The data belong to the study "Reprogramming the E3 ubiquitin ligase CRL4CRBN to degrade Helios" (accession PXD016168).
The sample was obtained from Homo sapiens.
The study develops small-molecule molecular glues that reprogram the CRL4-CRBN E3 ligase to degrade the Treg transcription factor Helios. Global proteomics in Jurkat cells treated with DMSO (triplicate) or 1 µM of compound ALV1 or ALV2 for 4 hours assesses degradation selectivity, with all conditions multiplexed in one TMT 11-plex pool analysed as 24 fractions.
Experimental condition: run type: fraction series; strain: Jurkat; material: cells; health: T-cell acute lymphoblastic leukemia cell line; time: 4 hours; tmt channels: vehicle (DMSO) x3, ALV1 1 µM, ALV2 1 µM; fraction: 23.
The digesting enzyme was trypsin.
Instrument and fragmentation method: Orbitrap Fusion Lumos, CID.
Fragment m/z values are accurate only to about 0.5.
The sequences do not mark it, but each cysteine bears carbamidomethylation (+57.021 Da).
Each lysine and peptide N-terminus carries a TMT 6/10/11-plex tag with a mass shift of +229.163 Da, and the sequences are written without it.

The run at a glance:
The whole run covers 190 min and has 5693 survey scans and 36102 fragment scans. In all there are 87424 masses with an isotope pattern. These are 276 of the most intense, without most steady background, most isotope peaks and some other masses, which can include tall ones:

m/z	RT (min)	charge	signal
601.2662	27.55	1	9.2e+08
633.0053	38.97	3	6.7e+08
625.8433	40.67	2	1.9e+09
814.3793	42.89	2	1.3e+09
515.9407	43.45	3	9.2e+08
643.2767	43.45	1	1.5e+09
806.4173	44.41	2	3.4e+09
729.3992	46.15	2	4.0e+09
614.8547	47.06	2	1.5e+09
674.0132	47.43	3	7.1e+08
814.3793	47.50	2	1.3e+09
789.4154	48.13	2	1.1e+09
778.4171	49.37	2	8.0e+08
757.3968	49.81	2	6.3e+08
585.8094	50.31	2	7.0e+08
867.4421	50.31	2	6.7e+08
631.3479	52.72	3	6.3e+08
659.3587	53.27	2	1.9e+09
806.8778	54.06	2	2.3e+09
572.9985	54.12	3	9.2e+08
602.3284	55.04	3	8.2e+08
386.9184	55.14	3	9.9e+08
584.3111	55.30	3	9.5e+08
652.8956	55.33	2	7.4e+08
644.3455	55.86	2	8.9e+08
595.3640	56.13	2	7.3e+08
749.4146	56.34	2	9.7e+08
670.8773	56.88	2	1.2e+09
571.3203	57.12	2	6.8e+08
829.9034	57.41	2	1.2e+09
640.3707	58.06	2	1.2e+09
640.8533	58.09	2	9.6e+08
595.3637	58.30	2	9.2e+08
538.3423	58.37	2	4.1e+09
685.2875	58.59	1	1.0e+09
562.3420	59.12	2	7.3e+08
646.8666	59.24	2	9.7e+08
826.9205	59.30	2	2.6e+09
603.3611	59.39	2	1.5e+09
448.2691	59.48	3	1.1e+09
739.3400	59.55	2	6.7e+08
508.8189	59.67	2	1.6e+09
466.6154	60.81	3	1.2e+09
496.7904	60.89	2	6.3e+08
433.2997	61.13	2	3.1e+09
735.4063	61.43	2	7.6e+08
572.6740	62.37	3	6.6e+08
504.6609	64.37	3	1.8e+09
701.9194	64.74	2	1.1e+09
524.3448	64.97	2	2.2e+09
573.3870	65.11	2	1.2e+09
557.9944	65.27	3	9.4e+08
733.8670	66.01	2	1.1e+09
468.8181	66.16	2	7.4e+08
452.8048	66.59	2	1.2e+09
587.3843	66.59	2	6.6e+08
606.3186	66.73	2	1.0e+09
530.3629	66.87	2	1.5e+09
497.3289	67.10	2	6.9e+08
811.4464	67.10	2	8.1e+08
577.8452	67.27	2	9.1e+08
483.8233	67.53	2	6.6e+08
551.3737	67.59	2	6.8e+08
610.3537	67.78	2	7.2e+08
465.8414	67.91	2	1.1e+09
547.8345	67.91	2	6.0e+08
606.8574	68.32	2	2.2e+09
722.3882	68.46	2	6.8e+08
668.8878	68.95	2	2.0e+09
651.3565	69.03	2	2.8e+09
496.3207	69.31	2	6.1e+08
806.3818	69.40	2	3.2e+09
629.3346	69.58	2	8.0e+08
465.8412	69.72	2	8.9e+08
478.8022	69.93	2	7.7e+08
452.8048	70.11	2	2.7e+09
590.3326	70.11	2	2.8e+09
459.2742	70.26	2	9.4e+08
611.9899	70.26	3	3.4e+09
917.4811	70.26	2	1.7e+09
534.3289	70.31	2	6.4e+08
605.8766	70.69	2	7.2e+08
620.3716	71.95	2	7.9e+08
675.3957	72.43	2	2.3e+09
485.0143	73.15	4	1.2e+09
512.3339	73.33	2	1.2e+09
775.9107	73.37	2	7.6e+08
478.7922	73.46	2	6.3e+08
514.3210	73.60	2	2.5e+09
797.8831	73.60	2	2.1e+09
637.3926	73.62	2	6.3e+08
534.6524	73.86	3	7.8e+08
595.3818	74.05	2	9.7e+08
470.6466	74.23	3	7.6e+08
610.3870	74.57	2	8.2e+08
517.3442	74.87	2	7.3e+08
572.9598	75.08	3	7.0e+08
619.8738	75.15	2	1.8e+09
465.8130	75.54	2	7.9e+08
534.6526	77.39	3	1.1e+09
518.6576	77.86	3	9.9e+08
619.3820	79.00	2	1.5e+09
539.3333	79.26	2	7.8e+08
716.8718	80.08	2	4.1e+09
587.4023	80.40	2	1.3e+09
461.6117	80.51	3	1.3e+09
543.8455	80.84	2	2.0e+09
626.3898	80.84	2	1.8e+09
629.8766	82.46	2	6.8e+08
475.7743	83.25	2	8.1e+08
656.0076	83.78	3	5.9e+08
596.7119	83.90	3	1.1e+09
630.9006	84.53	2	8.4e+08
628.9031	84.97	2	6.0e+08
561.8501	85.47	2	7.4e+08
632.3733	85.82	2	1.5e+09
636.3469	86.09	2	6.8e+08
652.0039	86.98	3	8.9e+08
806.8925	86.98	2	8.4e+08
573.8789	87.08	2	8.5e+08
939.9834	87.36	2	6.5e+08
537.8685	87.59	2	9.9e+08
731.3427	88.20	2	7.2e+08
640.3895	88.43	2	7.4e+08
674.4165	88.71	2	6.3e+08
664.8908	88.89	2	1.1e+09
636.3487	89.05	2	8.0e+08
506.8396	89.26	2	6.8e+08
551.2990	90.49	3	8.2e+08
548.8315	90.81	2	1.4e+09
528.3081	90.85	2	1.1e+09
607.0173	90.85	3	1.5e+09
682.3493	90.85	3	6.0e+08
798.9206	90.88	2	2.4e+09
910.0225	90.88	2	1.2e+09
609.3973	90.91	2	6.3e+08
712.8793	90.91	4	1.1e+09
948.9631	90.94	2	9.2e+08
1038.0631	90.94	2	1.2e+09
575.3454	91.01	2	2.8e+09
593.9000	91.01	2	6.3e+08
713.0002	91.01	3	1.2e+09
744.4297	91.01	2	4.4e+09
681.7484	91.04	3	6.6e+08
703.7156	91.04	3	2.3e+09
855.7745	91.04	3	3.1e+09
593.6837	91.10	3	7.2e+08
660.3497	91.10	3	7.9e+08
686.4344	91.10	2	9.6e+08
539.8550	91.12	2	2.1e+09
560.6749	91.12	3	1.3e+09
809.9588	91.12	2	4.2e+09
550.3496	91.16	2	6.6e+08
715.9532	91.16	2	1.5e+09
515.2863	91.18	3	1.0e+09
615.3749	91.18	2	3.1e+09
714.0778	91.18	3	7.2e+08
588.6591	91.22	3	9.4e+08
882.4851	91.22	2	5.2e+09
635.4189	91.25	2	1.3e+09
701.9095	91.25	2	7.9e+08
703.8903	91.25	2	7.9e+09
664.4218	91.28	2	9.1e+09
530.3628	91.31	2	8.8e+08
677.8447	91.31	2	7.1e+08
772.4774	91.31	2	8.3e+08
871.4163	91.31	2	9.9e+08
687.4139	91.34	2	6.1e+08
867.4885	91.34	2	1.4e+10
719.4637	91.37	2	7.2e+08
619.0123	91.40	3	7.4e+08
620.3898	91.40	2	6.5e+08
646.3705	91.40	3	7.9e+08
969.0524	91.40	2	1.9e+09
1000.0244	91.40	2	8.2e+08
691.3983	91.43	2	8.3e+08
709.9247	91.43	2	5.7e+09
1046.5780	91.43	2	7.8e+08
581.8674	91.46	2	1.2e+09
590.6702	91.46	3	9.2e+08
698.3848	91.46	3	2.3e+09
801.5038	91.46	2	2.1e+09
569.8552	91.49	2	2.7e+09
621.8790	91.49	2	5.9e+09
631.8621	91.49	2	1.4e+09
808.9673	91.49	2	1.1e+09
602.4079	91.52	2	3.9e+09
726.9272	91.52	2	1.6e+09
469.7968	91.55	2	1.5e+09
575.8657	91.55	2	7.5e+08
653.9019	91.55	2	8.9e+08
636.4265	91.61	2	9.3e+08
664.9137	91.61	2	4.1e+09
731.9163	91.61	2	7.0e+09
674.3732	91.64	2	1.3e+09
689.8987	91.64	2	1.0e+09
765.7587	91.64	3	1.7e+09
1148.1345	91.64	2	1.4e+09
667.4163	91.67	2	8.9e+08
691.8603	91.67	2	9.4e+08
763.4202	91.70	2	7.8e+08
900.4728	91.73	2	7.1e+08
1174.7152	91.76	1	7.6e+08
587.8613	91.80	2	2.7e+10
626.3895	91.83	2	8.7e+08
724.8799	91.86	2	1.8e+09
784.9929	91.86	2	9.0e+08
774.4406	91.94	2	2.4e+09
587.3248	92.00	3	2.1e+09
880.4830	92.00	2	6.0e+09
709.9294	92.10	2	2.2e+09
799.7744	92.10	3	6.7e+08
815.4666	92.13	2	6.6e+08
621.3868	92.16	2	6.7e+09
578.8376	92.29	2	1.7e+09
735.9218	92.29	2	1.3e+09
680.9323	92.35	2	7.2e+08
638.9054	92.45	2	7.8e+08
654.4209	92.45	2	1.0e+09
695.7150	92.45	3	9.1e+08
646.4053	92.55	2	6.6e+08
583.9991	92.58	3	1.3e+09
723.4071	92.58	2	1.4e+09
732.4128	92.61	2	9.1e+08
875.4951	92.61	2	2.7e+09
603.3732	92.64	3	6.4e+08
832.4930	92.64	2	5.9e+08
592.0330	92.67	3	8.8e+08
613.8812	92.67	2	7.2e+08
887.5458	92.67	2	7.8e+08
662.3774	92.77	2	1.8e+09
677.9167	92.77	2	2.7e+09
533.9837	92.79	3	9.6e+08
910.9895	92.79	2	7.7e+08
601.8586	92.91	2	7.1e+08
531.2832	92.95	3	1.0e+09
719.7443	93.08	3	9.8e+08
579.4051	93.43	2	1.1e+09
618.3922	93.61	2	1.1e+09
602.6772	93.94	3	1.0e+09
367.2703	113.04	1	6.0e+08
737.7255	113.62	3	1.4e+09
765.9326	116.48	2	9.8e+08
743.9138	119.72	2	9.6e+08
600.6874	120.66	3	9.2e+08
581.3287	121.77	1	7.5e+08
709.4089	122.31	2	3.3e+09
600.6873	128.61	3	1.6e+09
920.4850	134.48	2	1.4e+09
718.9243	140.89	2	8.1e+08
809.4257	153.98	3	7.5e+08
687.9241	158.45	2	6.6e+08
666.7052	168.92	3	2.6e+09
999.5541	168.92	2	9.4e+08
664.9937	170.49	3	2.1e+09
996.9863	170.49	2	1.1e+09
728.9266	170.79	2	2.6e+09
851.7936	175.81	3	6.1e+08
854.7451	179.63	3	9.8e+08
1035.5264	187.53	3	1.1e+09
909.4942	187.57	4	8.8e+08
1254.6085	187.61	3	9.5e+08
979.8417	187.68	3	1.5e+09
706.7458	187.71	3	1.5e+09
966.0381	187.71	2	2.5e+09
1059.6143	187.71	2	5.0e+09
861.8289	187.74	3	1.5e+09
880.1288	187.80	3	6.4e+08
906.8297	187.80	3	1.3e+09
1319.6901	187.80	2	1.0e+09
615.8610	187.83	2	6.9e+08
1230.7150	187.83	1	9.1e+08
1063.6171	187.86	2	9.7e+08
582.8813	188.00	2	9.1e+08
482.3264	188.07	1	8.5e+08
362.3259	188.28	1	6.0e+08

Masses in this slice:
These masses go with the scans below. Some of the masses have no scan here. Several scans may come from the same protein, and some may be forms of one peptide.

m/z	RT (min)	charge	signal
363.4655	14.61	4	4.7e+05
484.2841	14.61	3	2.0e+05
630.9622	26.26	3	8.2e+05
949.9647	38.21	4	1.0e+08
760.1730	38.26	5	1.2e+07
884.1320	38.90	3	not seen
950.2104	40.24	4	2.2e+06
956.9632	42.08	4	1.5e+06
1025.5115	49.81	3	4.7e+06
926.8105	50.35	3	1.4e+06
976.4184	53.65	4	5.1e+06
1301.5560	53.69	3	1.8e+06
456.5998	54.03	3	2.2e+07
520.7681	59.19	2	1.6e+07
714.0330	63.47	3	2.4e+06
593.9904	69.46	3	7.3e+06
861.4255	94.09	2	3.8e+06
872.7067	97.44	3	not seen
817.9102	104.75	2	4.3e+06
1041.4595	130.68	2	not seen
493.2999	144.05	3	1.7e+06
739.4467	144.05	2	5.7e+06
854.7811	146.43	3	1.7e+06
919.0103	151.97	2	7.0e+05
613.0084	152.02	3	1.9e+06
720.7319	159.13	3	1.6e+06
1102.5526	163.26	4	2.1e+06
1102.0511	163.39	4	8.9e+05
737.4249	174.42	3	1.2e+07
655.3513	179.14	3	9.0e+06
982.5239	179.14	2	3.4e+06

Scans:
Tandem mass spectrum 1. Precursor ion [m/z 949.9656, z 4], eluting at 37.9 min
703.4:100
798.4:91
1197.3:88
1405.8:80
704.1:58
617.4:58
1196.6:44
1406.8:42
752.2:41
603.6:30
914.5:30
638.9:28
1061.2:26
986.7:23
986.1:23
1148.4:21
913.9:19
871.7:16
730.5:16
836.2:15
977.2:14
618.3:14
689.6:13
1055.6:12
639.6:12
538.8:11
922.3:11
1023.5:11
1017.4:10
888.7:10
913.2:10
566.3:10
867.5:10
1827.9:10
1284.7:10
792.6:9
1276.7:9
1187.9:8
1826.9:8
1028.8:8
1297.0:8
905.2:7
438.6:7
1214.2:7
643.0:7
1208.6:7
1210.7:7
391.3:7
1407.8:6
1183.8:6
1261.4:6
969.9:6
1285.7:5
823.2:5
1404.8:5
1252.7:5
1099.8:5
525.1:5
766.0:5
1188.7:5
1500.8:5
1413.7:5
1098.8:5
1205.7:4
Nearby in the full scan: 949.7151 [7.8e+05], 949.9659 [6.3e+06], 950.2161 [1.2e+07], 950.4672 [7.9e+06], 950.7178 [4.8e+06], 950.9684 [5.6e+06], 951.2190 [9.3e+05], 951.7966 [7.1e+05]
Proposed sequence: KCEAEEAEPPAATQPQTSETQTSHLPESER
Confidence in the match: 99%
Alternative assignments: none found
From: Apoptotic chromatin condensation inducer in the nucleus (ACIN1, Q9UKV3)
Matched peaks: y3 (391.3), b5 2+ (538.8), b6 2+ (603.6), y5 (617.4), y5 iso1 (618.3), b7 2+ (638.9), y11 2+ (643.0), b8 2+ (703.4), y6 (730.5), b9 2+ (752.2), y21 3+ (766.0), y22 3+ (798.4), b11 2+ (836.2), y7 (867.5), b12 2+ (871.7), y16-H2O 2+ (905.2), y16 2+ (913.9), b13 2+ (922.3), b14 2+ (986.1), b24 3+ (1023.5), y18 2+ (1028.8), y9 (1055.6), b25 3+ (1061.2), b16 2+ (1098.8), y20 2+ (1099.8), y21 2+ (1148.4), y22 2+ (1196.6), b6 (1205.7), b29 3+ (1208.6), y23 2+ (1261.4), b7 (1276.7), y11 (1284.7), y11 iso1 (1285.7), y24 2+ (1297.0), b8 (1405.8), b8 iso1 (1406.8), y12 (1413.7), y13 (1500.8), y16 (1826.9), y16 iso1 (1827.9)

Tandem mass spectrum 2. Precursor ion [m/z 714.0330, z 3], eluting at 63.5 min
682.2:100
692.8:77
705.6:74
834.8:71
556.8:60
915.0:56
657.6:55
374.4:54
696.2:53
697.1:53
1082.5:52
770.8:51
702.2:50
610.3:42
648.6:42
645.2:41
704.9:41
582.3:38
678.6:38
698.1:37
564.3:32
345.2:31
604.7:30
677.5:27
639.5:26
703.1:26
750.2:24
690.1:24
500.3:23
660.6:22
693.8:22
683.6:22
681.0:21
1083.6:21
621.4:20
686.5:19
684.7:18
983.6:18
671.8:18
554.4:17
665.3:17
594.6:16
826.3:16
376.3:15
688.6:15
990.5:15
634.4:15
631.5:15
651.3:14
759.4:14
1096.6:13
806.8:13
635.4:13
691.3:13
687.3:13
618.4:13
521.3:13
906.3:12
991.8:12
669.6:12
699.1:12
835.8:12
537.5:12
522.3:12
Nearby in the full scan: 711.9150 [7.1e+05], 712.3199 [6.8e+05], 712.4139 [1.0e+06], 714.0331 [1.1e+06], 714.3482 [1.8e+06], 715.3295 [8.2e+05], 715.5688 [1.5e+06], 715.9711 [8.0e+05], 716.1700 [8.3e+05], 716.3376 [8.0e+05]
Proposed sequence: no confident match

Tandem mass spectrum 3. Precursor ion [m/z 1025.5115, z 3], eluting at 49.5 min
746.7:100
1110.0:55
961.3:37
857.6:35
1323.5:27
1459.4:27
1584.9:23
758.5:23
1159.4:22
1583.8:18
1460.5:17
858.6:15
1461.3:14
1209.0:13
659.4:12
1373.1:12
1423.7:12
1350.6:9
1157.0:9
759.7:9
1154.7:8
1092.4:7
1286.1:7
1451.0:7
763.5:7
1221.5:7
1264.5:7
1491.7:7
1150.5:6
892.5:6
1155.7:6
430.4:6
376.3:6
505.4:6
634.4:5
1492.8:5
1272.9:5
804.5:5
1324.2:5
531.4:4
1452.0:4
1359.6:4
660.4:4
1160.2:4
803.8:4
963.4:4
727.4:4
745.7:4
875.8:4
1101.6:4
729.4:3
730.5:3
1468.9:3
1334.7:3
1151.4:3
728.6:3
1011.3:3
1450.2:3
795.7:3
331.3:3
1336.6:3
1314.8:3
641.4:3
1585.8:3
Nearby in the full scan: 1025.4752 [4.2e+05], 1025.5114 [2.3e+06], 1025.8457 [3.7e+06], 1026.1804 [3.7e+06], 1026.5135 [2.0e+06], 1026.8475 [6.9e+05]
Proposed sequence: TVTQVVPAEGQEN[Deamidated]GQREEEEEEK
Confidence in the match: 98%
Alternative assignments: none found
From: Apoptotic chromatin condensation inducer in the nucleus (ACIN1, Q9UKV3)
Matched peaks: b1 (331.3), y1 (376.3), b2 (430.4), y2 (505.4), b3 (531.4), y3 (634.4), b4-H2O (641.4), b4 (659.4), b4 iso1 (660.4), y10 2+ (746.7), b5 (758.5), b5 iso1 (759.7), y4 (763.5), b6 (857.6), b6 iso1 (858.6), y5 (892.5), y14 2+ (961.3), y17 2+ (1110.0), y7 (1150.5), y7 iso1 (1151.4), b9 (1154.7), b9 iso1 (1155.7), b19 2+ (1157.0), y18 2+ (1159.4), y19 2+ (1209.0), y20 2+ (1272.9), y21 2+ (1323.5), b22 2+ (1350.6), y22 2+ (1373.1), b12 (1468.9), y10 (1491.7), y10 iso1 (1492.8), b13 (1583.8)

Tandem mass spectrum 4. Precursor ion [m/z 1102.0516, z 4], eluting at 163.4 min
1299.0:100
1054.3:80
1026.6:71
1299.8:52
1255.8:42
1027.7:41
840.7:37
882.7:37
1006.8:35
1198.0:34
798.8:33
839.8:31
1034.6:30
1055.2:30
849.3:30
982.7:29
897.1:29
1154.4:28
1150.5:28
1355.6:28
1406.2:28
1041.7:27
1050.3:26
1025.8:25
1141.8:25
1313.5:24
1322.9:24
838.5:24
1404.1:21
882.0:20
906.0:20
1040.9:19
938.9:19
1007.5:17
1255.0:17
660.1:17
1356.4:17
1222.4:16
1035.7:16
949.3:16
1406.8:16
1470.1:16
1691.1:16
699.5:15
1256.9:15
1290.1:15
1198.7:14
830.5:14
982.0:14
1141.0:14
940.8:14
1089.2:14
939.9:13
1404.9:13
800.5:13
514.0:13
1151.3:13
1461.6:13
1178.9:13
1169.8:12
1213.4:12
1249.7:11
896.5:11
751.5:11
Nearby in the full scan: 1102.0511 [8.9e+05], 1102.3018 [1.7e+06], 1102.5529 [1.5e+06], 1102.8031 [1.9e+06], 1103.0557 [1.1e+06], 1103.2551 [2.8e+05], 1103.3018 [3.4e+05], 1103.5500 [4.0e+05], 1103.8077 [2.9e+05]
Proposed sequence: HQQQSPVSQSMQTLSDSLSGSSLYSTSANLPVMGHEK
Confidence in the match: 99%
Alternative assignments: none found
From: Forkhead box protein O3 (FOXO3, O43524)
Matched peaks: y7 2+ (514.0), y4 (699.5), b4 (751.5), y21 3+ or b12 2+ (798.8), y13 2+ (800.5), y5 (830.5), b5 (838.5), y14 2+ (882.0), b15 2+ (949.3), y16 2+ (982.0), b16 2+ (1006.8), y7 (1026.6), y7 iso1 (1027.7), b7 (1034.6), b7 iso1 (1035.7), b17 2+ (1050.3), y18 2+ (1054.3), b19 2+ (1150.5), y20 2+ (1154.4), b20 2+ (1178.9), y21 2+ (1198.0), b21 2+ (1222.4), b9 (1249.7), y22 2+ (1255.0), y23 2+ (1299.0), y24 2+ (1355.6), b24 2+ (1404.1), y25 2+ (1406.2), y26 2+ (1470.1)

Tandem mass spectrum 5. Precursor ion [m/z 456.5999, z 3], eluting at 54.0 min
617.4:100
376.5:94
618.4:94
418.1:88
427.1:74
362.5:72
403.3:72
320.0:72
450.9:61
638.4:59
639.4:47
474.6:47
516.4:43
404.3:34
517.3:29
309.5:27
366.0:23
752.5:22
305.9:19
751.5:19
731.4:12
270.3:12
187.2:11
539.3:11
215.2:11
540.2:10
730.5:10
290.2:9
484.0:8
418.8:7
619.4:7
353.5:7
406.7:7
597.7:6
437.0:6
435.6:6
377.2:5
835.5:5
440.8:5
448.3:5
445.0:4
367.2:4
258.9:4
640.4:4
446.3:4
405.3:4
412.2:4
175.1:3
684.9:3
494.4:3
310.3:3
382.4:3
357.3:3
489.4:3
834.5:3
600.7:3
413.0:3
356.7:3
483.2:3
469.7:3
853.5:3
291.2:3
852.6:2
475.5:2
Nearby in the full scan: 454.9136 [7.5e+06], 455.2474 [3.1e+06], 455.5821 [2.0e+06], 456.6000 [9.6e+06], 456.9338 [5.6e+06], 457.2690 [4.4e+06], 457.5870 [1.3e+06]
Proposed sequence: HGDVITIIDR
Confidence in the match: 99%
Alternative assignments: none found
From: Proliferation marker protein Ki-67 (MKI67, P46013)
Matched peaks: y1 (175.1), b3 2+ (270.3), y2 (290.2), y5 2+ (309.5), b4 2+ (320.0), y6 2+ (366.0), b5 2+ (376.5), y3 (403.3), b6 2+ (427.1), prec-H2O 3+ (450.9), y4 (516.4), b3 (539.3), y5 (617.4), b4 (638.4), y6 (730.5), b5 (751.5), b6-H2O (834.5), b6 (852.6)

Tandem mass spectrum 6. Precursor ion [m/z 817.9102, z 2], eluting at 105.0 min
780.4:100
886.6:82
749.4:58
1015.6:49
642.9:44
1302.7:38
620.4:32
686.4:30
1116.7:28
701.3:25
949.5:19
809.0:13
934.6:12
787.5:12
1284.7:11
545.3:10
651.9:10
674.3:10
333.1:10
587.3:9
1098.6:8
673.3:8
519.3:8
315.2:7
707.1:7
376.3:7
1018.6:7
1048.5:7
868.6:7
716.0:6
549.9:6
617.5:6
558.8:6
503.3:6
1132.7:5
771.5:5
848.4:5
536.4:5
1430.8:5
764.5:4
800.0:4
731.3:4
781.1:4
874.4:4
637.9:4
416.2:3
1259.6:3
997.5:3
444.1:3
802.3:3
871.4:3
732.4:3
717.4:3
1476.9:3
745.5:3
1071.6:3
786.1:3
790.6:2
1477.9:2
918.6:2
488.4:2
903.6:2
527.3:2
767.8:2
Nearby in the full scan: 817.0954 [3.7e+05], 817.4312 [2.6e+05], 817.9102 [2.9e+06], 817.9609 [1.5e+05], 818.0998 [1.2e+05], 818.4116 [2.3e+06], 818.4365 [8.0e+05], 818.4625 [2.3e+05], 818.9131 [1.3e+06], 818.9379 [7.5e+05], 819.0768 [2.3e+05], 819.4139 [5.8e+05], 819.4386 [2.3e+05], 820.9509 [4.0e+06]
Proposed sequence: EEVVTVETWQEG
Confidence in the match: 99%
Alternative assignments: none found
From: Glutathione S-transferase P (GSTP1, P09211)
Matched peaks: y3-H2O (315.2), y3 (333.1), b2 (488.4), y4 (519.3), b3 (587.3), y5 (620.4), b4 (686.4), y6-H2O (731.3), y6 (749.4), b5 (787.5), prec-H2O 2+ (809.0), y7 (848.4), b6-H2O (868.6), b6 (886.6), y8 (949.5), b7-H2O (997.5), b7 (1015.6), y9 (1048.5), b8-H2O (1098.6), b8 (1116.7), y11-NH3 (1259.6), b9-H2O (1284.7), b9 (1302.7), b10 (1430.8)

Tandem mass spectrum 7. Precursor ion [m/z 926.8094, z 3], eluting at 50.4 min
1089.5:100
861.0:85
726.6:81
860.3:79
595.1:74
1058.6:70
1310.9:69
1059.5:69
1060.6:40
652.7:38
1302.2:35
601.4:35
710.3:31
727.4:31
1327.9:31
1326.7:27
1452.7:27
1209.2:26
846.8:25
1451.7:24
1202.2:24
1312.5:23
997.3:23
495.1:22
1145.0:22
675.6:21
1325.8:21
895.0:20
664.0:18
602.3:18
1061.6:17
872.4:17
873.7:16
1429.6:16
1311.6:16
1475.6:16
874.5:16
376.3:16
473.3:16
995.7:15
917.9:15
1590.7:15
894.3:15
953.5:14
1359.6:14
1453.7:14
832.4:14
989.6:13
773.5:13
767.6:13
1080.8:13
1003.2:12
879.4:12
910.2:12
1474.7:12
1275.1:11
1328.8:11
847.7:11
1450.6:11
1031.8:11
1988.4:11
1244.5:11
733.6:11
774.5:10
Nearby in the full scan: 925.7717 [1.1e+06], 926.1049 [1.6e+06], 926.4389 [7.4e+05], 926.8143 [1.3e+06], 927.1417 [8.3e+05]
Proposed sequence: DQQPSGSEGEDDDAEAALKK isolated at M+1
Confidence in the match: 98%
Alternative assignments: none found
From: THUMP domain-containing protein 1 (THUMPD1, Q9NXG2)
Matched peaks: y1 (376.3), b2 (473.3), y5 2+ (495.1), y7 2+ (595.1), b3 (601.4), b3 iso1 (602.3), y8 2+ (652.7), y9 2+ (710.3), y17 3+ (726.6), y2 (733.6), y10 2+ or b5-H2O (767.6), y11 2+ (832.4), y3 (846.8), y3 iso1 (847.7), y12 2+ (860.3), y4 (917.9), y15 2+ (997.3), y16-H2O 2+ (1031.8), b8 (1058.6), y17 2+ (1089.5), b10 (1244.5), b11 (1359.6), b12 (1474.7)

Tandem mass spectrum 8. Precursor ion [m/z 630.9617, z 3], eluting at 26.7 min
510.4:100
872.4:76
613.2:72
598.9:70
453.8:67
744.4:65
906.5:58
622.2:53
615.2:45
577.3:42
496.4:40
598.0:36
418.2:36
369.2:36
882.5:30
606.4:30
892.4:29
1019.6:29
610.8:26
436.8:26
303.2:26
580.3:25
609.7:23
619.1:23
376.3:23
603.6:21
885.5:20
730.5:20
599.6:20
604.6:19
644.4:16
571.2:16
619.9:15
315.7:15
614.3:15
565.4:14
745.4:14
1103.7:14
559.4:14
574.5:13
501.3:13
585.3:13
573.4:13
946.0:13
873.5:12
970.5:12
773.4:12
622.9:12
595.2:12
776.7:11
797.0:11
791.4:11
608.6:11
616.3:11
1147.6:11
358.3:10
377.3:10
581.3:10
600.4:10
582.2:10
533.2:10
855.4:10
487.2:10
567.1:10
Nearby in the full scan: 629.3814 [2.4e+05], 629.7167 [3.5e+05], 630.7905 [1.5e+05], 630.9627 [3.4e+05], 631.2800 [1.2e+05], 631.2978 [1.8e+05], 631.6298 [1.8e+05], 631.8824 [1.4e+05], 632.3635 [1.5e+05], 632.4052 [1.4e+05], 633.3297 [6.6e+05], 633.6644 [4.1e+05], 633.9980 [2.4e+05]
Proposed sequence: TSPEM[Oxidation]DIQNPDDGAR
Confidence in the match: 99%
Alternative assignments: none found
From: Proliferation marker protein Ki-67 (MKI67, P46013)
Matched peaks: y3 (303.2), y6 2+ (315.7), y4 (418.2), y8 2+ (436.8), b7-H2O 2+ (501.3), b7 2+ (510.4), y5 (533.2), b8-H2O 2+ (565.4), b8 2+ (574.5), b4 (644.4), y7 (744.4), y7 iso1 (745.4), b5-H2O (773.4), b5 (791.4), y8-NH3 (855.4), y8 (872.4), y8 iso1 (873.5), b6 (906.5), b7 (1019.6), b8 (1147.6)

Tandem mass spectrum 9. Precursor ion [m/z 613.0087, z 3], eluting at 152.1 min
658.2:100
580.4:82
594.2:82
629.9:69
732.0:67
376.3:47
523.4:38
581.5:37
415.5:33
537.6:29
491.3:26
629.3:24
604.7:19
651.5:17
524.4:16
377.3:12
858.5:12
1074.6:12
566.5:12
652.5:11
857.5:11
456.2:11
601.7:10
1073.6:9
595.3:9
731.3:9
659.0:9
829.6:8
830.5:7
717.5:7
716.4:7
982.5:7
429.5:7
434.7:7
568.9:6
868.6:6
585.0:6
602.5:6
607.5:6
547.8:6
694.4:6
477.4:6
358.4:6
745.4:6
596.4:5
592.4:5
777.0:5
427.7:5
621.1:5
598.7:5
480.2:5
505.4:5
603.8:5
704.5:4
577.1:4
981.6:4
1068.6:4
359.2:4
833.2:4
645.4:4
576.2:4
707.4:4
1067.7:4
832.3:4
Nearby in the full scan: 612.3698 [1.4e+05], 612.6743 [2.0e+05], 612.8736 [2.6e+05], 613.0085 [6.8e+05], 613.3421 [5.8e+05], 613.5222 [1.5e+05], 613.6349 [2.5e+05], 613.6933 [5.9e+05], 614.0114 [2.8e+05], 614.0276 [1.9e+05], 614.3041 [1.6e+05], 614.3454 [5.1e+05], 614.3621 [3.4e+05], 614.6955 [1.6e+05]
Proposed sequence: ESAQAIEDLAGFK
Confidence in the match: 99%
Alternative assignments: none found
From: Proliferation marker protein Ki-67 (MKI67, P46013)
Matched peaks: y1-H2O (358.4), y1 (376.3), y1 iso1 (377.3), b6 2+ (415.5), y2 (523.4), y2 iso1 (524.4), b8 2+ (537.6), y3 (580.4), y3 iso1 (581.5), b9 2+ (594.2), b10 2+ (629.3), b4 (645.4), y4 (651.5), b11 2+ (658.2), b5 (716.4), b6 (829.6), b8 (1073.6)

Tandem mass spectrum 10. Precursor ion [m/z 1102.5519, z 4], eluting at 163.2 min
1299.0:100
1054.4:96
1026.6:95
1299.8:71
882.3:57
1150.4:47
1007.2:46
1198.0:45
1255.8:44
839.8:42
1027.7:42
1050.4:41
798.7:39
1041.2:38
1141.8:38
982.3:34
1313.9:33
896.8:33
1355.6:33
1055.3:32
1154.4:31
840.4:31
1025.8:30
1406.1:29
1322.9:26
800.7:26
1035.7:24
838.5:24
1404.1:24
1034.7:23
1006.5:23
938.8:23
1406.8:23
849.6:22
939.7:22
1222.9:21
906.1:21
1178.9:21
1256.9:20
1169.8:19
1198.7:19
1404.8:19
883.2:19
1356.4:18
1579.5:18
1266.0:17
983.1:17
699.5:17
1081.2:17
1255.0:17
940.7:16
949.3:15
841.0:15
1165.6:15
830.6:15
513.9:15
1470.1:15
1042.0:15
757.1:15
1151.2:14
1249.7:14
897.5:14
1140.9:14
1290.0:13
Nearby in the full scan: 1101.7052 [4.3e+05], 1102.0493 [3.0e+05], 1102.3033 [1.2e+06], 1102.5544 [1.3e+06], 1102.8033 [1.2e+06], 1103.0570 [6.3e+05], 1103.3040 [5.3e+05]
Proposed sequence: HQQQSPVSQSMQ[Deamidated]TLSDSLSGSSLYSTSANLPVMGHEK isolated at M+1
Confidence in the match: 30%
Alternative assignments: HQQQSPVSQ[Deamidated]SMQTLSDSLSGSSLYSTSANLPVMGHEK isolated at M+1, 20%; HQQQ[Deamidated]SPVSQSMQTLSDSLSGSSLYSTSANLPVMGHEK isolated at M+1, 10%; HQQ[Deamidated]QSPVSQSMQTLSDSLSGSSLYSTSANLPVMGHEK isolated at M+1, 10%; other, 30%
From: Forkhead box protein O3 (FOXO3, O43524), if the peptide is right
Matched peaks for the first candidate: y7 2+ (513.9), y4 (699.5), y12 2+ (757.1), y21 3+ or b12 2+ (798.7), y13 2+ (800.7), y5 (830.6), b5 (838.5), b13 2+ (849.6), b14 2+ (906.1), y15 2+ (938.8), y16 2+ (982.3), b16 2+ (1007.2), y17 2+ (1025.8), y7 (1026.6), y7 iso1 (1027.7), b7 (1034.7), b17 2+ (1050.4), y18 2+ (1054.4), b19 2+ (1150.4), y20 2+ (1154.4), b20 2+ (1178.9), y21 2+ (1198.0), b21 2+ (1222.9), b9 (1249.7), y22 2+ (1255.0), b22 2+ (1266.0), y23 2+ (1299.0), b23-H2O 2+ (1313.9), b23 2+ (1322.9), y24 2+ (1355.6), b24 2+ (1404.1), y25 2+ (1406.1), y26 2+ (1470.1), y28 2+ (1579.5)

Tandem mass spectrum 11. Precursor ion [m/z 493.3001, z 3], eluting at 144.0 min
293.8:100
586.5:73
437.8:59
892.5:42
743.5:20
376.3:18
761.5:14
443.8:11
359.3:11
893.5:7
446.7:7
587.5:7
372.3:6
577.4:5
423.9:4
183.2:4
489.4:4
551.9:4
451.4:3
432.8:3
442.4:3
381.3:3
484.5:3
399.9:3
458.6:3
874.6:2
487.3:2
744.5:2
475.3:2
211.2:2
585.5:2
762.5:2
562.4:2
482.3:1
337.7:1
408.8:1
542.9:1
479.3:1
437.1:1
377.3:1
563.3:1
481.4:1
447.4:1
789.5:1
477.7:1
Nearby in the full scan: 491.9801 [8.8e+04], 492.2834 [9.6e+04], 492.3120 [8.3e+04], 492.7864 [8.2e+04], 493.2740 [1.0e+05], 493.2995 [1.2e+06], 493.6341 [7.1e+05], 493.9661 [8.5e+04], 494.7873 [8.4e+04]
Proposed sequence: TVFPSMPIK
Confidence in the match: 99%
Alternative assignments: none found
From: Little elongation complex subunit 2 (ICE2, Q659A1)
Matched peaks: y3 2+ (293.8), y4 2+ or y1-NH3 (359.3), b5-H2O 2+ (372.3), y1 (376.3), y1 iso1 (377.3), b5 2+ (381.3), b6-H2O 2+ (437.8), y6-H2O 2+ (442.4), b6 2+ (446.7), y6 2+ (451.4), y2 (489.4), b8 2+ (551.9), b3 (577.4), y3 (586.5), y3 iso1 (587.5), b5-H2O (743.5), b5-H2O iso1 (744.5), b5 (761.5), b5 iso1 (762.5), b6 (892.5), b6 iso1 (893.5)

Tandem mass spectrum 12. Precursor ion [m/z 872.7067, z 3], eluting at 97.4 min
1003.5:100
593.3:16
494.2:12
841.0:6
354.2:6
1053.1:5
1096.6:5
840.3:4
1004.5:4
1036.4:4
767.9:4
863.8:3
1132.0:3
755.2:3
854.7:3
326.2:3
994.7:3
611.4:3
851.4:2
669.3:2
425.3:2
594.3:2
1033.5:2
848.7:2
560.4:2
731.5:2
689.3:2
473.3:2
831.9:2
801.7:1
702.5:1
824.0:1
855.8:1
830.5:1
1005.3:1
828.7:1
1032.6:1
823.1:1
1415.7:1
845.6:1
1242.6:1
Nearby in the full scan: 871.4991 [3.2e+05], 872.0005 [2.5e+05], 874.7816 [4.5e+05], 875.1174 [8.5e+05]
Proposed sequence: none found

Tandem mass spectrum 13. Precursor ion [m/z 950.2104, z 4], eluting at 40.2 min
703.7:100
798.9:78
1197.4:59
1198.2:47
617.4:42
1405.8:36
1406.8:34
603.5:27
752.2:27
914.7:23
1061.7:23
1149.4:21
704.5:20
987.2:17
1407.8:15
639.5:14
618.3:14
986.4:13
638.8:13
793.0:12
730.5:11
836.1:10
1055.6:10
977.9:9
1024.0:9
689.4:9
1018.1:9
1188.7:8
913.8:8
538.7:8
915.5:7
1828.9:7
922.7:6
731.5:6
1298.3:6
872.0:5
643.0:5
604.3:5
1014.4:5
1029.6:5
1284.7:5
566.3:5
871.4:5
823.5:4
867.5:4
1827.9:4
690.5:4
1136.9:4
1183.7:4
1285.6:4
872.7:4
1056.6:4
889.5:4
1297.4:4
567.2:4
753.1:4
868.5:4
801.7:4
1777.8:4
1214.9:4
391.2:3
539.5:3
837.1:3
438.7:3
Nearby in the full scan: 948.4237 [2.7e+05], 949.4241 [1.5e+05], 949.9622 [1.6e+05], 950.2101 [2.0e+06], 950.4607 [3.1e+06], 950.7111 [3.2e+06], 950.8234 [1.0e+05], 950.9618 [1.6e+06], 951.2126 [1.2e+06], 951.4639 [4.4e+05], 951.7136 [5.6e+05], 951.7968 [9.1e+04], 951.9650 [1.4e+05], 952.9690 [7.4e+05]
Proposed sequence: KCEAEEAEPPAATQPQ[Deamidated]TSETQTSHLPESER
Confidence in the match: 45%
Alternative assignments: KCEAEEAEPPAATQ[Deamidated]PQTSETQTSHLPESER, 15%; KCEAEEAEPPAATQPQTSETQ[Deamidated]TSHLPESER, 10%; other, 30%
The fragments leave the site open.
From: Apoptotic chromatin condensation inducer in the nucleus (ACIN1, Q9UKV3), if the peptide is right
Matched peaks for the first candidate: y3 (391.2), b6 2+ (603.5), y5 (617.4), y5 iso1 (618.3), b7 2+ (638.8), y11 2+ (643.0), b8 2+ (703.7), y6 (730.5), y6 iso1 (731.5), b9 2+ (752.2), y14 2+ (801.7), b11 2+ (836.1), y7 (867.5), b12 2+ (871.4), y16 2+ (914.7), b14 2+ (986.4), y28 3+ (1018.1), y9 (1055.6), y9 iso1 (1056.6), b25 3+ (1061.7), y10 (1183.7), y22 2+ (1197.4), y11 (1284.7), y11 iso1 (1285.6), y24 2+ (1297.4), b8 (1405.8), b8 iso1 (1406.8), y16 (1827.9)

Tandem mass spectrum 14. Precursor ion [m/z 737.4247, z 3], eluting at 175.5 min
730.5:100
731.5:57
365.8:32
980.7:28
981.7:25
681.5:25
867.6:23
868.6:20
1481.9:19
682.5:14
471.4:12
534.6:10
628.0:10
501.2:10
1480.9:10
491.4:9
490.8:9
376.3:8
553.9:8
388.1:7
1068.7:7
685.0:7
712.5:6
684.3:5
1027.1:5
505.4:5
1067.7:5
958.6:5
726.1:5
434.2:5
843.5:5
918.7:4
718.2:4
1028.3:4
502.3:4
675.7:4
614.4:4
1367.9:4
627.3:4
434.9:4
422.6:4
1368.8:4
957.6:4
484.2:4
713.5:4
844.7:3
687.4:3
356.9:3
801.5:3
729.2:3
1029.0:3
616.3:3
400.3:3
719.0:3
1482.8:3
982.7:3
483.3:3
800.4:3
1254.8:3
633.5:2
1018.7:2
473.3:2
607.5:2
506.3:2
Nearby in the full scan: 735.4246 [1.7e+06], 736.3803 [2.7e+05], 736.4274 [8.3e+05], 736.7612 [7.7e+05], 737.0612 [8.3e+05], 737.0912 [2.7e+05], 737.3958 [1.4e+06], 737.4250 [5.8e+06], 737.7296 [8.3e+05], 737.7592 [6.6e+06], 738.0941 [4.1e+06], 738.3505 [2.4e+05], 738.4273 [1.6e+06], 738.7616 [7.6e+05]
Proposed sequence: GIAPIWISGENIPQEK
Confidence in the match: 99%
Alternative assignments: none found
From: Programmed cell death protein 2 (PDCD2, Q16342)
Matched peaks: y4 2+ (365.8), y1 (376.3), b2 (400.3), b3 (471.4), b7 2+ (490.8), y2 (505.4), y2 iso1 (506.3), b8 2+ (534.6), b9-H2O 2+ (553.9), y3 (633.5), b5 (681.5), b5 iso1 (682.5), y4-H2O (712.5), y4 (730.5), y4 iso1 (731.5), y5 (843.5), b6 (867.6), y6 (957.6), b7 (980.7), b8 (1067.7), y7-H2O (1068.7), b11 (1367.9), b11 iso1 (1368.8), b12 (1480.9)

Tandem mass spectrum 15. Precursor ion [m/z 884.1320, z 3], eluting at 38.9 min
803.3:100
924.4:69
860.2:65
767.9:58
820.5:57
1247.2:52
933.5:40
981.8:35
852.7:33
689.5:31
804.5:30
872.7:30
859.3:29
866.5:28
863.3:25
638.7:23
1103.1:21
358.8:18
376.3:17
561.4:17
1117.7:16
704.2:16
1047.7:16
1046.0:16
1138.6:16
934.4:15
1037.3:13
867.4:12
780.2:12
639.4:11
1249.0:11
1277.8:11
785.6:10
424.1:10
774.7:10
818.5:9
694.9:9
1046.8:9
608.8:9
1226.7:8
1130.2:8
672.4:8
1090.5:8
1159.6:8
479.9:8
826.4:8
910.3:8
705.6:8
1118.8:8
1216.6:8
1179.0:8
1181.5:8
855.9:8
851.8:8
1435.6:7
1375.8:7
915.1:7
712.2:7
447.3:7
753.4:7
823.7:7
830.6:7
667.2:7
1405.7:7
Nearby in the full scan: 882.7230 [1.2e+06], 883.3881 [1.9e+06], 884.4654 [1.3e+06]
Proposed sequence: KEENSTEEQALEDQNAK
Confidence in the match: 99%
Alternative assignments: none found
From: Something about silencing protein 10 (UTP3, Q9NQZ2)
Matched peaks: b2 2+ (358.8), y1 (376.3), y2 (447.3), y3 (561.4), y4-NH3 (672.4), y4 (689.5), y12 2+ or b10 2+ (803.3), y5 (804.5), b12-H2O 2+ (915.1), b12 2+ (924.4), y6 (933.5), y6 iso1 (934.4), b13 2+ (981.8), b14 2+ (1046.0), y8 (1117.7), y8 iso1 (1118.8), b8 (1405.7)

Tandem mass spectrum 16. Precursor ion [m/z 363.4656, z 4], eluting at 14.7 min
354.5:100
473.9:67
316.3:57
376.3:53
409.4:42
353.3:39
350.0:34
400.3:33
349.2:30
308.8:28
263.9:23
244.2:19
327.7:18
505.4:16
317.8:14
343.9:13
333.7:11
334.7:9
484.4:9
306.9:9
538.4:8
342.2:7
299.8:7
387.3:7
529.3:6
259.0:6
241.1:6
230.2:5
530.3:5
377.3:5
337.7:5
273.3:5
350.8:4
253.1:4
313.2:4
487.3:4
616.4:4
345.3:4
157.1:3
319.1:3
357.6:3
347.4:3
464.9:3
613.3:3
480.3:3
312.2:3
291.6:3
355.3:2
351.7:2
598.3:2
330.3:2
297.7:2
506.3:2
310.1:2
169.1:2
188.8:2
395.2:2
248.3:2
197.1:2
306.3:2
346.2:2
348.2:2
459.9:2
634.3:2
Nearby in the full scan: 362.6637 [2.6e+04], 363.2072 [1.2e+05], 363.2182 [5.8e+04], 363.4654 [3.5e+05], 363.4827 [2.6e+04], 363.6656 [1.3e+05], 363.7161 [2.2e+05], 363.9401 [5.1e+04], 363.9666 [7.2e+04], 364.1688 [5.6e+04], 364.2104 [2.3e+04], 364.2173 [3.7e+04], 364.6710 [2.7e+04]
Proposed sequence: IHHTVEEK
Confidence in the match: 90%
Alternative assignments: none found
From: Apoptotic chromatin condensation inducer in the nucleus (ACIN1, Q9UKV3)
Matched peaks: b6 3+ (316.3), y3 2+ (317.8), y1 (376.3), y1 iso1 (377.3), b5-H2O 2+ (400.3), b5 2+ (409.4), b6 2+ (473.9), b2 (480.3), y2 (505.4), y2 iso1 (506.3), b7 2+ (538.4)

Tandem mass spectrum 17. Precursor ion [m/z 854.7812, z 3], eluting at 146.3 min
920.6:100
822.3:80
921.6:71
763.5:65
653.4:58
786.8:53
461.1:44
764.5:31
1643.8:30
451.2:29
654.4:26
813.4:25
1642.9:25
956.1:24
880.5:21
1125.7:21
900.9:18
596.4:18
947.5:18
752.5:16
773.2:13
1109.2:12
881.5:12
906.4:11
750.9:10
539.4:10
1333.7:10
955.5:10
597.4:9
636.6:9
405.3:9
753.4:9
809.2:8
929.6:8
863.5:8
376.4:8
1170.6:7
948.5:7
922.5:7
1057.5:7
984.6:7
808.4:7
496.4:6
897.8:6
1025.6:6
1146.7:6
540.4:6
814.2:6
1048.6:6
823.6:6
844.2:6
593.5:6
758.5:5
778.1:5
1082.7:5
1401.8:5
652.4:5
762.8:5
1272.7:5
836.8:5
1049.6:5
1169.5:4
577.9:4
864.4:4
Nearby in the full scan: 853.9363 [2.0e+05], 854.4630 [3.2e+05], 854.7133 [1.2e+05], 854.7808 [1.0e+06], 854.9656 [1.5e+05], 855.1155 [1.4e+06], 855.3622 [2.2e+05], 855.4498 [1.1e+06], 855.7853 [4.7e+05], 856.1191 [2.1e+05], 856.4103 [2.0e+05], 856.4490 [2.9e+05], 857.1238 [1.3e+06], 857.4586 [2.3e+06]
Proposed sequence: VS[Phospho]PGLPSPNLENGAPAVGPVQPR
Confidence in the match: 90%
Alternative assignments: none found
From: LIM domain-containing protein 1 (LIMD1, Q9UGP4)
Matched peaks: y9 2+ (461.1), b3 (593.5), y5 (596.4), y5 iso1 (597.4), b10 2+ (636.6), y6 (653.4), y6 iso1 (654.4), y15-H2O 2+ (750.9), y7 (752.5), y7 iso1 (753.4), b5 (763.5), b5 iso1 (764.5), b14-H3PO4 2+ (773.2), b13 2+ (786.8), y16 2+ (808.4), prec-H3PO4 3+ (822.3), y8 (823.6), y18 2+ (900.9), b16 2+ or b17-H3PO4 2+ (906.4), y9 (920.6), y9 iso1 (921.6), b7-H2O (929.6), b7 (947.5), b7 iso1 (948.5), b17 2+ (955.5), y11 (1048.6), y11 iso1 (1049.6), b14 (1642.9), b14 iso1 (1643.8)

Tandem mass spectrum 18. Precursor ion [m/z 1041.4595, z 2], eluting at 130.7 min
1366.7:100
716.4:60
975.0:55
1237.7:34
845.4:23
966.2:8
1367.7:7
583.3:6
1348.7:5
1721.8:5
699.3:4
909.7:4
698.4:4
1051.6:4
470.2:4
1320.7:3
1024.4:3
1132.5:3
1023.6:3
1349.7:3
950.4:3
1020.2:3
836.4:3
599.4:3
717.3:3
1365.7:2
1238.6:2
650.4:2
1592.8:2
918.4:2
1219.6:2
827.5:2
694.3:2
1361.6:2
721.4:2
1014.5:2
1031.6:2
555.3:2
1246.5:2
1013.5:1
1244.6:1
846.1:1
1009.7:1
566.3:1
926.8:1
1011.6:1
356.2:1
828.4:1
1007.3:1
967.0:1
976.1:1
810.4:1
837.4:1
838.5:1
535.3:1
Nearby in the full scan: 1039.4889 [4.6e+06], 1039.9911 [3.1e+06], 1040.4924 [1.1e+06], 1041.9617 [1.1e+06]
Proposed sequence: GFTDADNTWEPEENLD
Confidence in the match: 99%
Alternative assignments: none found
From: Chromobox protein homolog 3 (CBX3, Q13185)
Matched peaks: b4 (650.4), y6-H2O (698.4), y6-NH3 (699.3), y6 (716.4), y6 iso1 (717.3), b5 (721.4), b6 (836.4), b6 iso1 (837.4), y7 (845.4), b7 (950.4), y8-H2O (1013.5), a8 (1023.6), b8 (1051.6), y9 (1132.5), b9-H2O (1219.6), b9 (1237.7), b9 iso1 (1238.6), b10-H2O (1348.7), b10 (1366.7), b10 iso1 (1367.7), b12 (1592.8), b13 (1721.8)

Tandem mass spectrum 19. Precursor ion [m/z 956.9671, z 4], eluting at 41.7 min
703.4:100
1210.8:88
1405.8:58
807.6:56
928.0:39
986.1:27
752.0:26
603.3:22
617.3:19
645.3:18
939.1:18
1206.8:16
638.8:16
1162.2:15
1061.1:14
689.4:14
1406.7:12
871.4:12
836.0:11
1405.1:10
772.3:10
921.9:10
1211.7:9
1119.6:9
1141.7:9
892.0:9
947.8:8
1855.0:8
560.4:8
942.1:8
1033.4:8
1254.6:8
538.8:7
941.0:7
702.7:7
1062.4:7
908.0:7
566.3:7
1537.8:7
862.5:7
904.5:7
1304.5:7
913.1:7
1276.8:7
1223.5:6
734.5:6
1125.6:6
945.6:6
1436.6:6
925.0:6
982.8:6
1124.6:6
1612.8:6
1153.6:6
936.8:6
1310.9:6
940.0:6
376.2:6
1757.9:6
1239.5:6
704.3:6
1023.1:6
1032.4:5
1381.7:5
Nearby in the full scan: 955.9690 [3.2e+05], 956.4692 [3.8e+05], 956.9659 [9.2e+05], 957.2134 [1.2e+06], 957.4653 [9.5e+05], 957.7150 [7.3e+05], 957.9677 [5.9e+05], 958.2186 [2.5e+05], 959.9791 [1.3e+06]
Proposed sequence: KCEAEEAEPPAATQPQTSETQTSHLPES[Formyl]ER
Confidence in the match: 25%
Alternative assignments: KCEAEEAEPPAATQPQTSETQTS[Formyl]HLPESER, 20%; KCEAEEAEPPAATQPQTS[Formyl]ETQTSHLPESER, 15%; KCEAEEAEPPAATQPQT[Formyl]SETQTSHLPESER, 10%; other, 30%
The fragments leave the site open.
From: Apoptotic chromatin condensation inducer in the nucleus (ACIN1, Q9UKV3), if the peptide is right
Matched peaks for the first candidate: b5 2+ (538.8), b6 2+ (603.3), b7 2+ (638.8), y5 (645.3), b8 2+ (703.4), b9 2+ (752.0), y22 3+ (807.6), b11 2+ (836.0), b12 2+ or y15-NH3 2+ (871.4), b13 2+ (921.9), y16 2+ (928.0), b4 (947.8), b14 2+ (986.1), b25 3+ (1061.1), y21 2+ (1162.2), y22 2+ (1210.8), b7 (1276.8), y24 2+ (1310.9), b8 (1405.8), b8 iso1 (1406.7), y14-NH3 (1612.8), y15 (1757.9), y16 (1855.0)

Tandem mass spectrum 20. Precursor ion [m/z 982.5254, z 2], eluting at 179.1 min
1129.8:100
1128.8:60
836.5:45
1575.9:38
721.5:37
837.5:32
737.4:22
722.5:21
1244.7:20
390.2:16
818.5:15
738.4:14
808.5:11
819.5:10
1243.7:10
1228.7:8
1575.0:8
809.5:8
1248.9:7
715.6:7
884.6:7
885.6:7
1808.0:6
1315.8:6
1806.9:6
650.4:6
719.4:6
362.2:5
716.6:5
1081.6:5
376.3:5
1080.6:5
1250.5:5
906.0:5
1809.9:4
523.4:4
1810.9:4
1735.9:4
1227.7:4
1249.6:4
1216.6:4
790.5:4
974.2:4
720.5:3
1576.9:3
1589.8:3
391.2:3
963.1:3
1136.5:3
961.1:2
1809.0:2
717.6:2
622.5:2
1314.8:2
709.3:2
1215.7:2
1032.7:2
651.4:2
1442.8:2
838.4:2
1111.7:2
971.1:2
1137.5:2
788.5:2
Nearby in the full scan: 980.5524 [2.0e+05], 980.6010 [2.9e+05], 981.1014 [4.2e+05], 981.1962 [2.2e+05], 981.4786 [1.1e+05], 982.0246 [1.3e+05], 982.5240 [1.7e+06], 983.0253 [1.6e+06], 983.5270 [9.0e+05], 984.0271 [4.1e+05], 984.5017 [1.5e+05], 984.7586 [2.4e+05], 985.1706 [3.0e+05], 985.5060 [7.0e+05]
Proposed sequence: CPYSVPFYPTFK
Confidence in the match: 99%
Alternative assignments: none found
From: mRNA export factor GLE1 (GLE1, Q53GS7)
Matched peaks: a1 (362.2), y1 (376.3), b1 (390.2), b1 iso1 (391.2), y2 (523.4), a3 (622.5), b3 (650.4), b3 iso1 (651.4), a4 (709.3), b4-H2O (719.4), y4 (721.5), y4 iso1 (722.5), b4 (737.4), b4 iso1 (738.4), a5 (808.5), b5-H2O (818.5), b5-H2O iso1 (819.5), b5 (836.5), y5 (884.6), b7 (1080.6), y7-NH3 (1111.7), y7 (1128.8), a8 (1215.7), y8 (1227.7), b8 (1243.7), y9 (1314.8), y11 (1575.0)

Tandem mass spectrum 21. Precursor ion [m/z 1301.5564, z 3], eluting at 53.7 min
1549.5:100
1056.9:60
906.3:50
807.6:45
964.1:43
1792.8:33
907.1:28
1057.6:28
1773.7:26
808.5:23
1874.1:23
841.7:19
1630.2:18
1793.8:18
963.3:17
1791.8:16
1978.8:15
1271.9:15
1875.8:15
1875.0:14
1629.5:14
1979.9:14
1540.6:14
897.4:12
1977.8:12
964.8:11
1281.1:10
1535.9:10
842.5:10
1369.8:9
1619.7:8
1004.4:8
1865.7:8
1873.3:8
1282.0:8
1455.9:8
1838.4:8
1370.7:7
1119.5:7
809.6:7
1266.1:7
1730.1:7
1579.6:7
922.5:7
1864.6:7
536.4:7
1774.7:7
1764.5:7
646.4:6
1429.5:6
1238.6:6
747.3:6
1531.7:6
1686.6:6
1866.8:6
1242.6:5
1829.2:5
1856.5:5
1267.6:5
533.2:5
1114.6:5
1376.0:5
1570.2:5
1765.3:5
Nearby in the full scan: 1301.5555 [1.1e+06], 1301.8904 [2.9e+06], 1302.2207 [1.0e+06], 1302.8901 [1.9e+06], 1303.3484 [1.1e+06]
Proposed sequence: ESSITSCCSTSSCDADDEGVRGTCEDASLCK
Confidence in the match: 90%
Alternative assignments: none found
From: Leucine carboxyl methyltransferase 1 (LCMT1, Q9UIC8)
Matched peaks: b3 (533.2), y2 (536.4), b4 (646.4), b5 (747.3), y5 (807.6), y5 iso1 (808.5), y13 2+ (841.7), y14 2+ (906.3), y6 (922.5), y15 2+ (963.3), y24-H2O 3+ or y24-NH3 3+ (964.8), y17 2+ (1056.9), b21 2+ (1267.6), y21 2+ (1281.1), y10 (1369.8), y10 iso1 (1370.7), b11 (1429.5), y27 2+ (1629.5), b14-H2O (1773.7), b14-H2O iso1 (1774.7), b14 (1791.8), b16 (1977.8), b16 iso1 (1978.8)

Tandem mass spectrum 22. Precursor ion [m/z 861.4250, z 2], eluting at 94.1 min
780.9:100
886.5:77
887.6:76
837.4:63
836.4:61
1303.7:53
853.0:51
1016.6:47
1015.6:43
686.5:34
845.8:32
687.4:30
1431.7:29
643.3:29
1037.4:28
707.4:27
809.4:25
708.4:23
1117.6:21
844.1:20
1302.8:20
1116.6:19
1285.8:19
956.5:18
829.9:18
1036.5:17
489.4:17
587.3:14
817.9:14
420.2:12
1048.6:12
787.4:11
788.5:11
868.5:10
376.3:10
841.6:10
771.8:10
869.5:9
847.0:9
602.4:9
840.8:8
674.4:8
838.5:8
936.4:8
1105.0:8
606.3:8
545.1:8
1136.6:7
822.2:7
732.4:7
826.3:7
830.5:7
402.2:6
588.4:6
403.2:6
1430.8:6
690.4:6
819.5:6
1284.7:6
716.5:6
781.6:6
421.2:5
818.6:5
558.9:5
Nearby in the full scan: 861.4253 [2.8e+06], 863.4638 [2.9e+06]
Against scan 6, this peptide measures about 87.03 Da heavier. Recurring here: scan 6's b3, b4, b5, b6, b7, b8, b9 and b10. Moved by the same mass: scan 6's y3 to 420.2 (y4 here), y4 to 606.3 (y5 here), y5 to 707.4 (y6 here), y6 to 836.4 (y7 here), y8 to 1036.5 (y9 here).
Proposed sequence: EEVVTVETWQEGS
Confidence in the match: 99%
Alternative assignments: none found
From: Glutathione S-transferase P (GSTP1, P09211)
Matched peaks: y4-H2O (402.2), y4 (420.2), b3 (587.3), y5 (606.3), b4 (686.5), y6-NH3 (690.4), y6 (707.4), b5 (787.4), y7 (836.4), b6-H2O (868.5), b6 (886.5), b7 (1015.6), y9 (1036.5), b8 (1116.6), y10-H2O (1117.6), b9-H2O (1284.7), b9 (1302.8), b10 (1430.8)

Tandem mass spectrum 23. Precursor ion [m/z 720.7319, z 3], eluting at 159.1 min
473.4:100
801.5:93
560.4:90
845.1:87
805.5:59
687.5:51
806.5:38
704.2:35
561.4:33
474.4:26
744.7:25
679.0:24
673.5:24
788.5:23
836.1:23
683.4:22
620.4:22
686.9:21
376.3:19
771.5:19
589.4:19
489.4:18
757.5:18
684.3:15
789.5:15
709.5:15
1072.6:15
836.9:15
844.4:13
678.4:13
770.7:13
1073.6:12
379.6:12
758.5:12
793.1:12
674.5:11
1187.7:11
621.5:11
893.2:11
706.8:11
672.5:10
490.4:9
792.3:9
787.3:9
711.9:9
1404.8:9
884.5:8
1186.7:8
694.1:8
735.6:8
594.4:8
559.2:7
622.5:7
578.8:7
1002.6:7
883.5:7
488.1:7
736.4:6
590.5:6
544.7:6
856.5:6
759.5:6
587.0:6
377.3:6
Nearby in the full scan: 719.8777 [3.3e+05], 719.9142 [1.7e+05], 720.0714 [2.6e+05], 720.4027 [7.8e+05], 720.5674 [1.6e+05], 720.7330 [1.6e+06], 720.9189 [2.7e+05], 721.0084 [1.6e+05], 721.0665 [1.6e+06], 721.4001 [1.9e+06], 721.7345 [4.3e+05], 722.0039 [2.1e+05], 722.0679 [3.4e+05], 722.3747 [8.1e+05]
Proposed sequence: M[Oxidation]VISEPGLNWDISPK
Confidence in the match: 99%
Alternative assignments: none found
From: Little elongation complex subunit 2 (ICE2, Q659A1)
Matched peaks: y1 (376.3), b1 (377.3), y2 (473.4), y2 iso1 (474.4), y6 2+ (488.1), y3 (560.4), b3 (589.4), b3 iso1 (590.5), y4 (673.5), y4 iso1 (674.5), b10 2+ (686.9), b11-H2O 2+ (735.6), b11 2+ (744.7), y5-NH3 (771.5), y5 (788.5), y5 iso1 (789.5), b5 (805.5), b5 iso1 (806.5), b13 2+ (844.4), b8 (1072.6), b8 iso1 (1073.6), b9 (1186.7)

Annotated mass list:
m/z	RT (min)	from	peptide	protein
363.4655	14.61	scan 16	IHHTVEEK	ACIN1
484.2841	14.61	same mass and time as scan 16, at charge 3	IHHTVEEK	ACIN1
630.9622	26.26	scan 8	TSPEM[Oxidation]DIQNPDDGAR	MKI67
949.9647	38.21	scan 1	KCEAEEAEPPAATQPQTSETQTSHLPESER	ACIN1
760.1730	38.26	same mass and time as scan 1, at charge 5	KCEAEEAEPPAATQPQTSETQTSHLPESER	ACIN1
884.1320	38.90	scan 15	KEENSTEEQALEDQNAK	UTP3
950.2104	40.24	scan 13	KCEAEEAEPPAATQPQ[Deamidated]TSETQTSHLPESER (only a guess)	ACIN1, if the peptide is right
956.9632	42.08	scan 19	KCEAEEAEPPAATQPQTSETQTSHLPES[Formyl]ER (only a guess)	ACIN1, if the peptide is right
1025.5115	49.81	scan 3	TVTQVVPAEGQEN[Deamidated]GQREEEEEEK	ACIN1
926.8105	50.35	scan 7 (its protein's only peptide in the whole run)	DQQPSGSEGEDDDAEAALKK isolated at M+1	THUMPD1 (rests on one peptide)
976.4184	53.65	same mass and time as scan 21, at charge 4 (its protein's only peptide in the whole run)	ESSITSCCSTSSCDADDEGVRGTCEDASLCK	LCMT1 (rests on one peptide)
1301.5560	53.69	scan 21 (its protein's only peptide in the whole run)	ESSITSCCSTSSCDADDEGVRGTCEDASLCK	LCMT1 (rests on one peptide)
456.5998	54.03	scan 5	HGDVITIIDR	MKI67
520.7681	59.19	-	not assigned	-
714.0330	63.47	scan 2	not assigned	-
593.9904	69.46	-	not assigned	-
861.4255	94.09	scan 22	EEVVTVETWQEGS	GSTP1
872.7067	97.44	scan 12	not assigned	-
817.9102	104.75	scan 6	EEVVTVETWQEG	GSTP1
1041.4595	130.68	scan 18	GFTDADNTWEPEENLD	CBX3
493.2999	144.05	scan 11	TVFPSMPIK	ICE2
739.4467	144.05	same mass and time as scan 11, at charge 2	TVFPSMPIK	ICE2
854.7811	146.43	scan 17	VS[Phospho]PGLPSPNLENGAPAVGPVQPR	LIMD1
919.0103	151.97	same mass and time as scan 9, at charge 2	ESAQAIEDLAGFK	MKI67
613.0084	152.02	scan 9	ESAQAIEDLAGFK	MKI67
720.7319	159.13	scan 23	M[Oxidation]VISEPGLNWDISPK	ICE2
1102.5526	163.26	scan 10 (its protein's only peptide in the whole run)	HQQQSPVSQSMQ[Deamidated]TLSDSLSGSSLYSTSANLPVMGHEK isolated at M+1 (only a guess)	FOXO3, if the peptide is right (rests on one peptide)
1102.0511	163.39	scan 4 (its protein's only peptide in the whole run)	HQQQSPVSQSMQTLSDSLSGSSLYSTSANLPVMGHEK	FOXO3 (rests on one peptide)
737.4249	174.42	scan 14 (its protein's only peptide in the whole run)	GIAPIWISGENIPQEK	PDCD2 (rests on one peptide)
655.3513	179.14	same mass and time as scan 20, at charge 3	CPYSVPFYPTFK	GLE1
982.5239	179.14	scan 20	CPYSVPFYPTFK	GLE1

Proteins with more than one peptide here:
- Scans 1, 3 and 16: 3 peptides of Apoptotic chromatin condensation inducer in the nucleus (ACIN1, Q9UKV3). These scans cover residues 732-769 and 920-942 of its 1341 residues. Scans 13 and 19 may belong here too.
- Scans 5, 8 and 9: 3 peptides of Proliferation marker protein Ki-67 (MKI67, P46013). These scans cover residues 84-93, 2792-2804 and 3127-3141 of its 3256 residues.
- Scans 6 and 22: 2 peptides of Glutathione S-transferase P (GSTP1, P09211). These scans cover residues 31-43 of its 210 residues.
- Scans 11 and 23: 2 peptides of Little elongation complex subunit 2 (ICE2, Q659A1). These scans cover residues 5-19 and 230-238 of its 982 residues.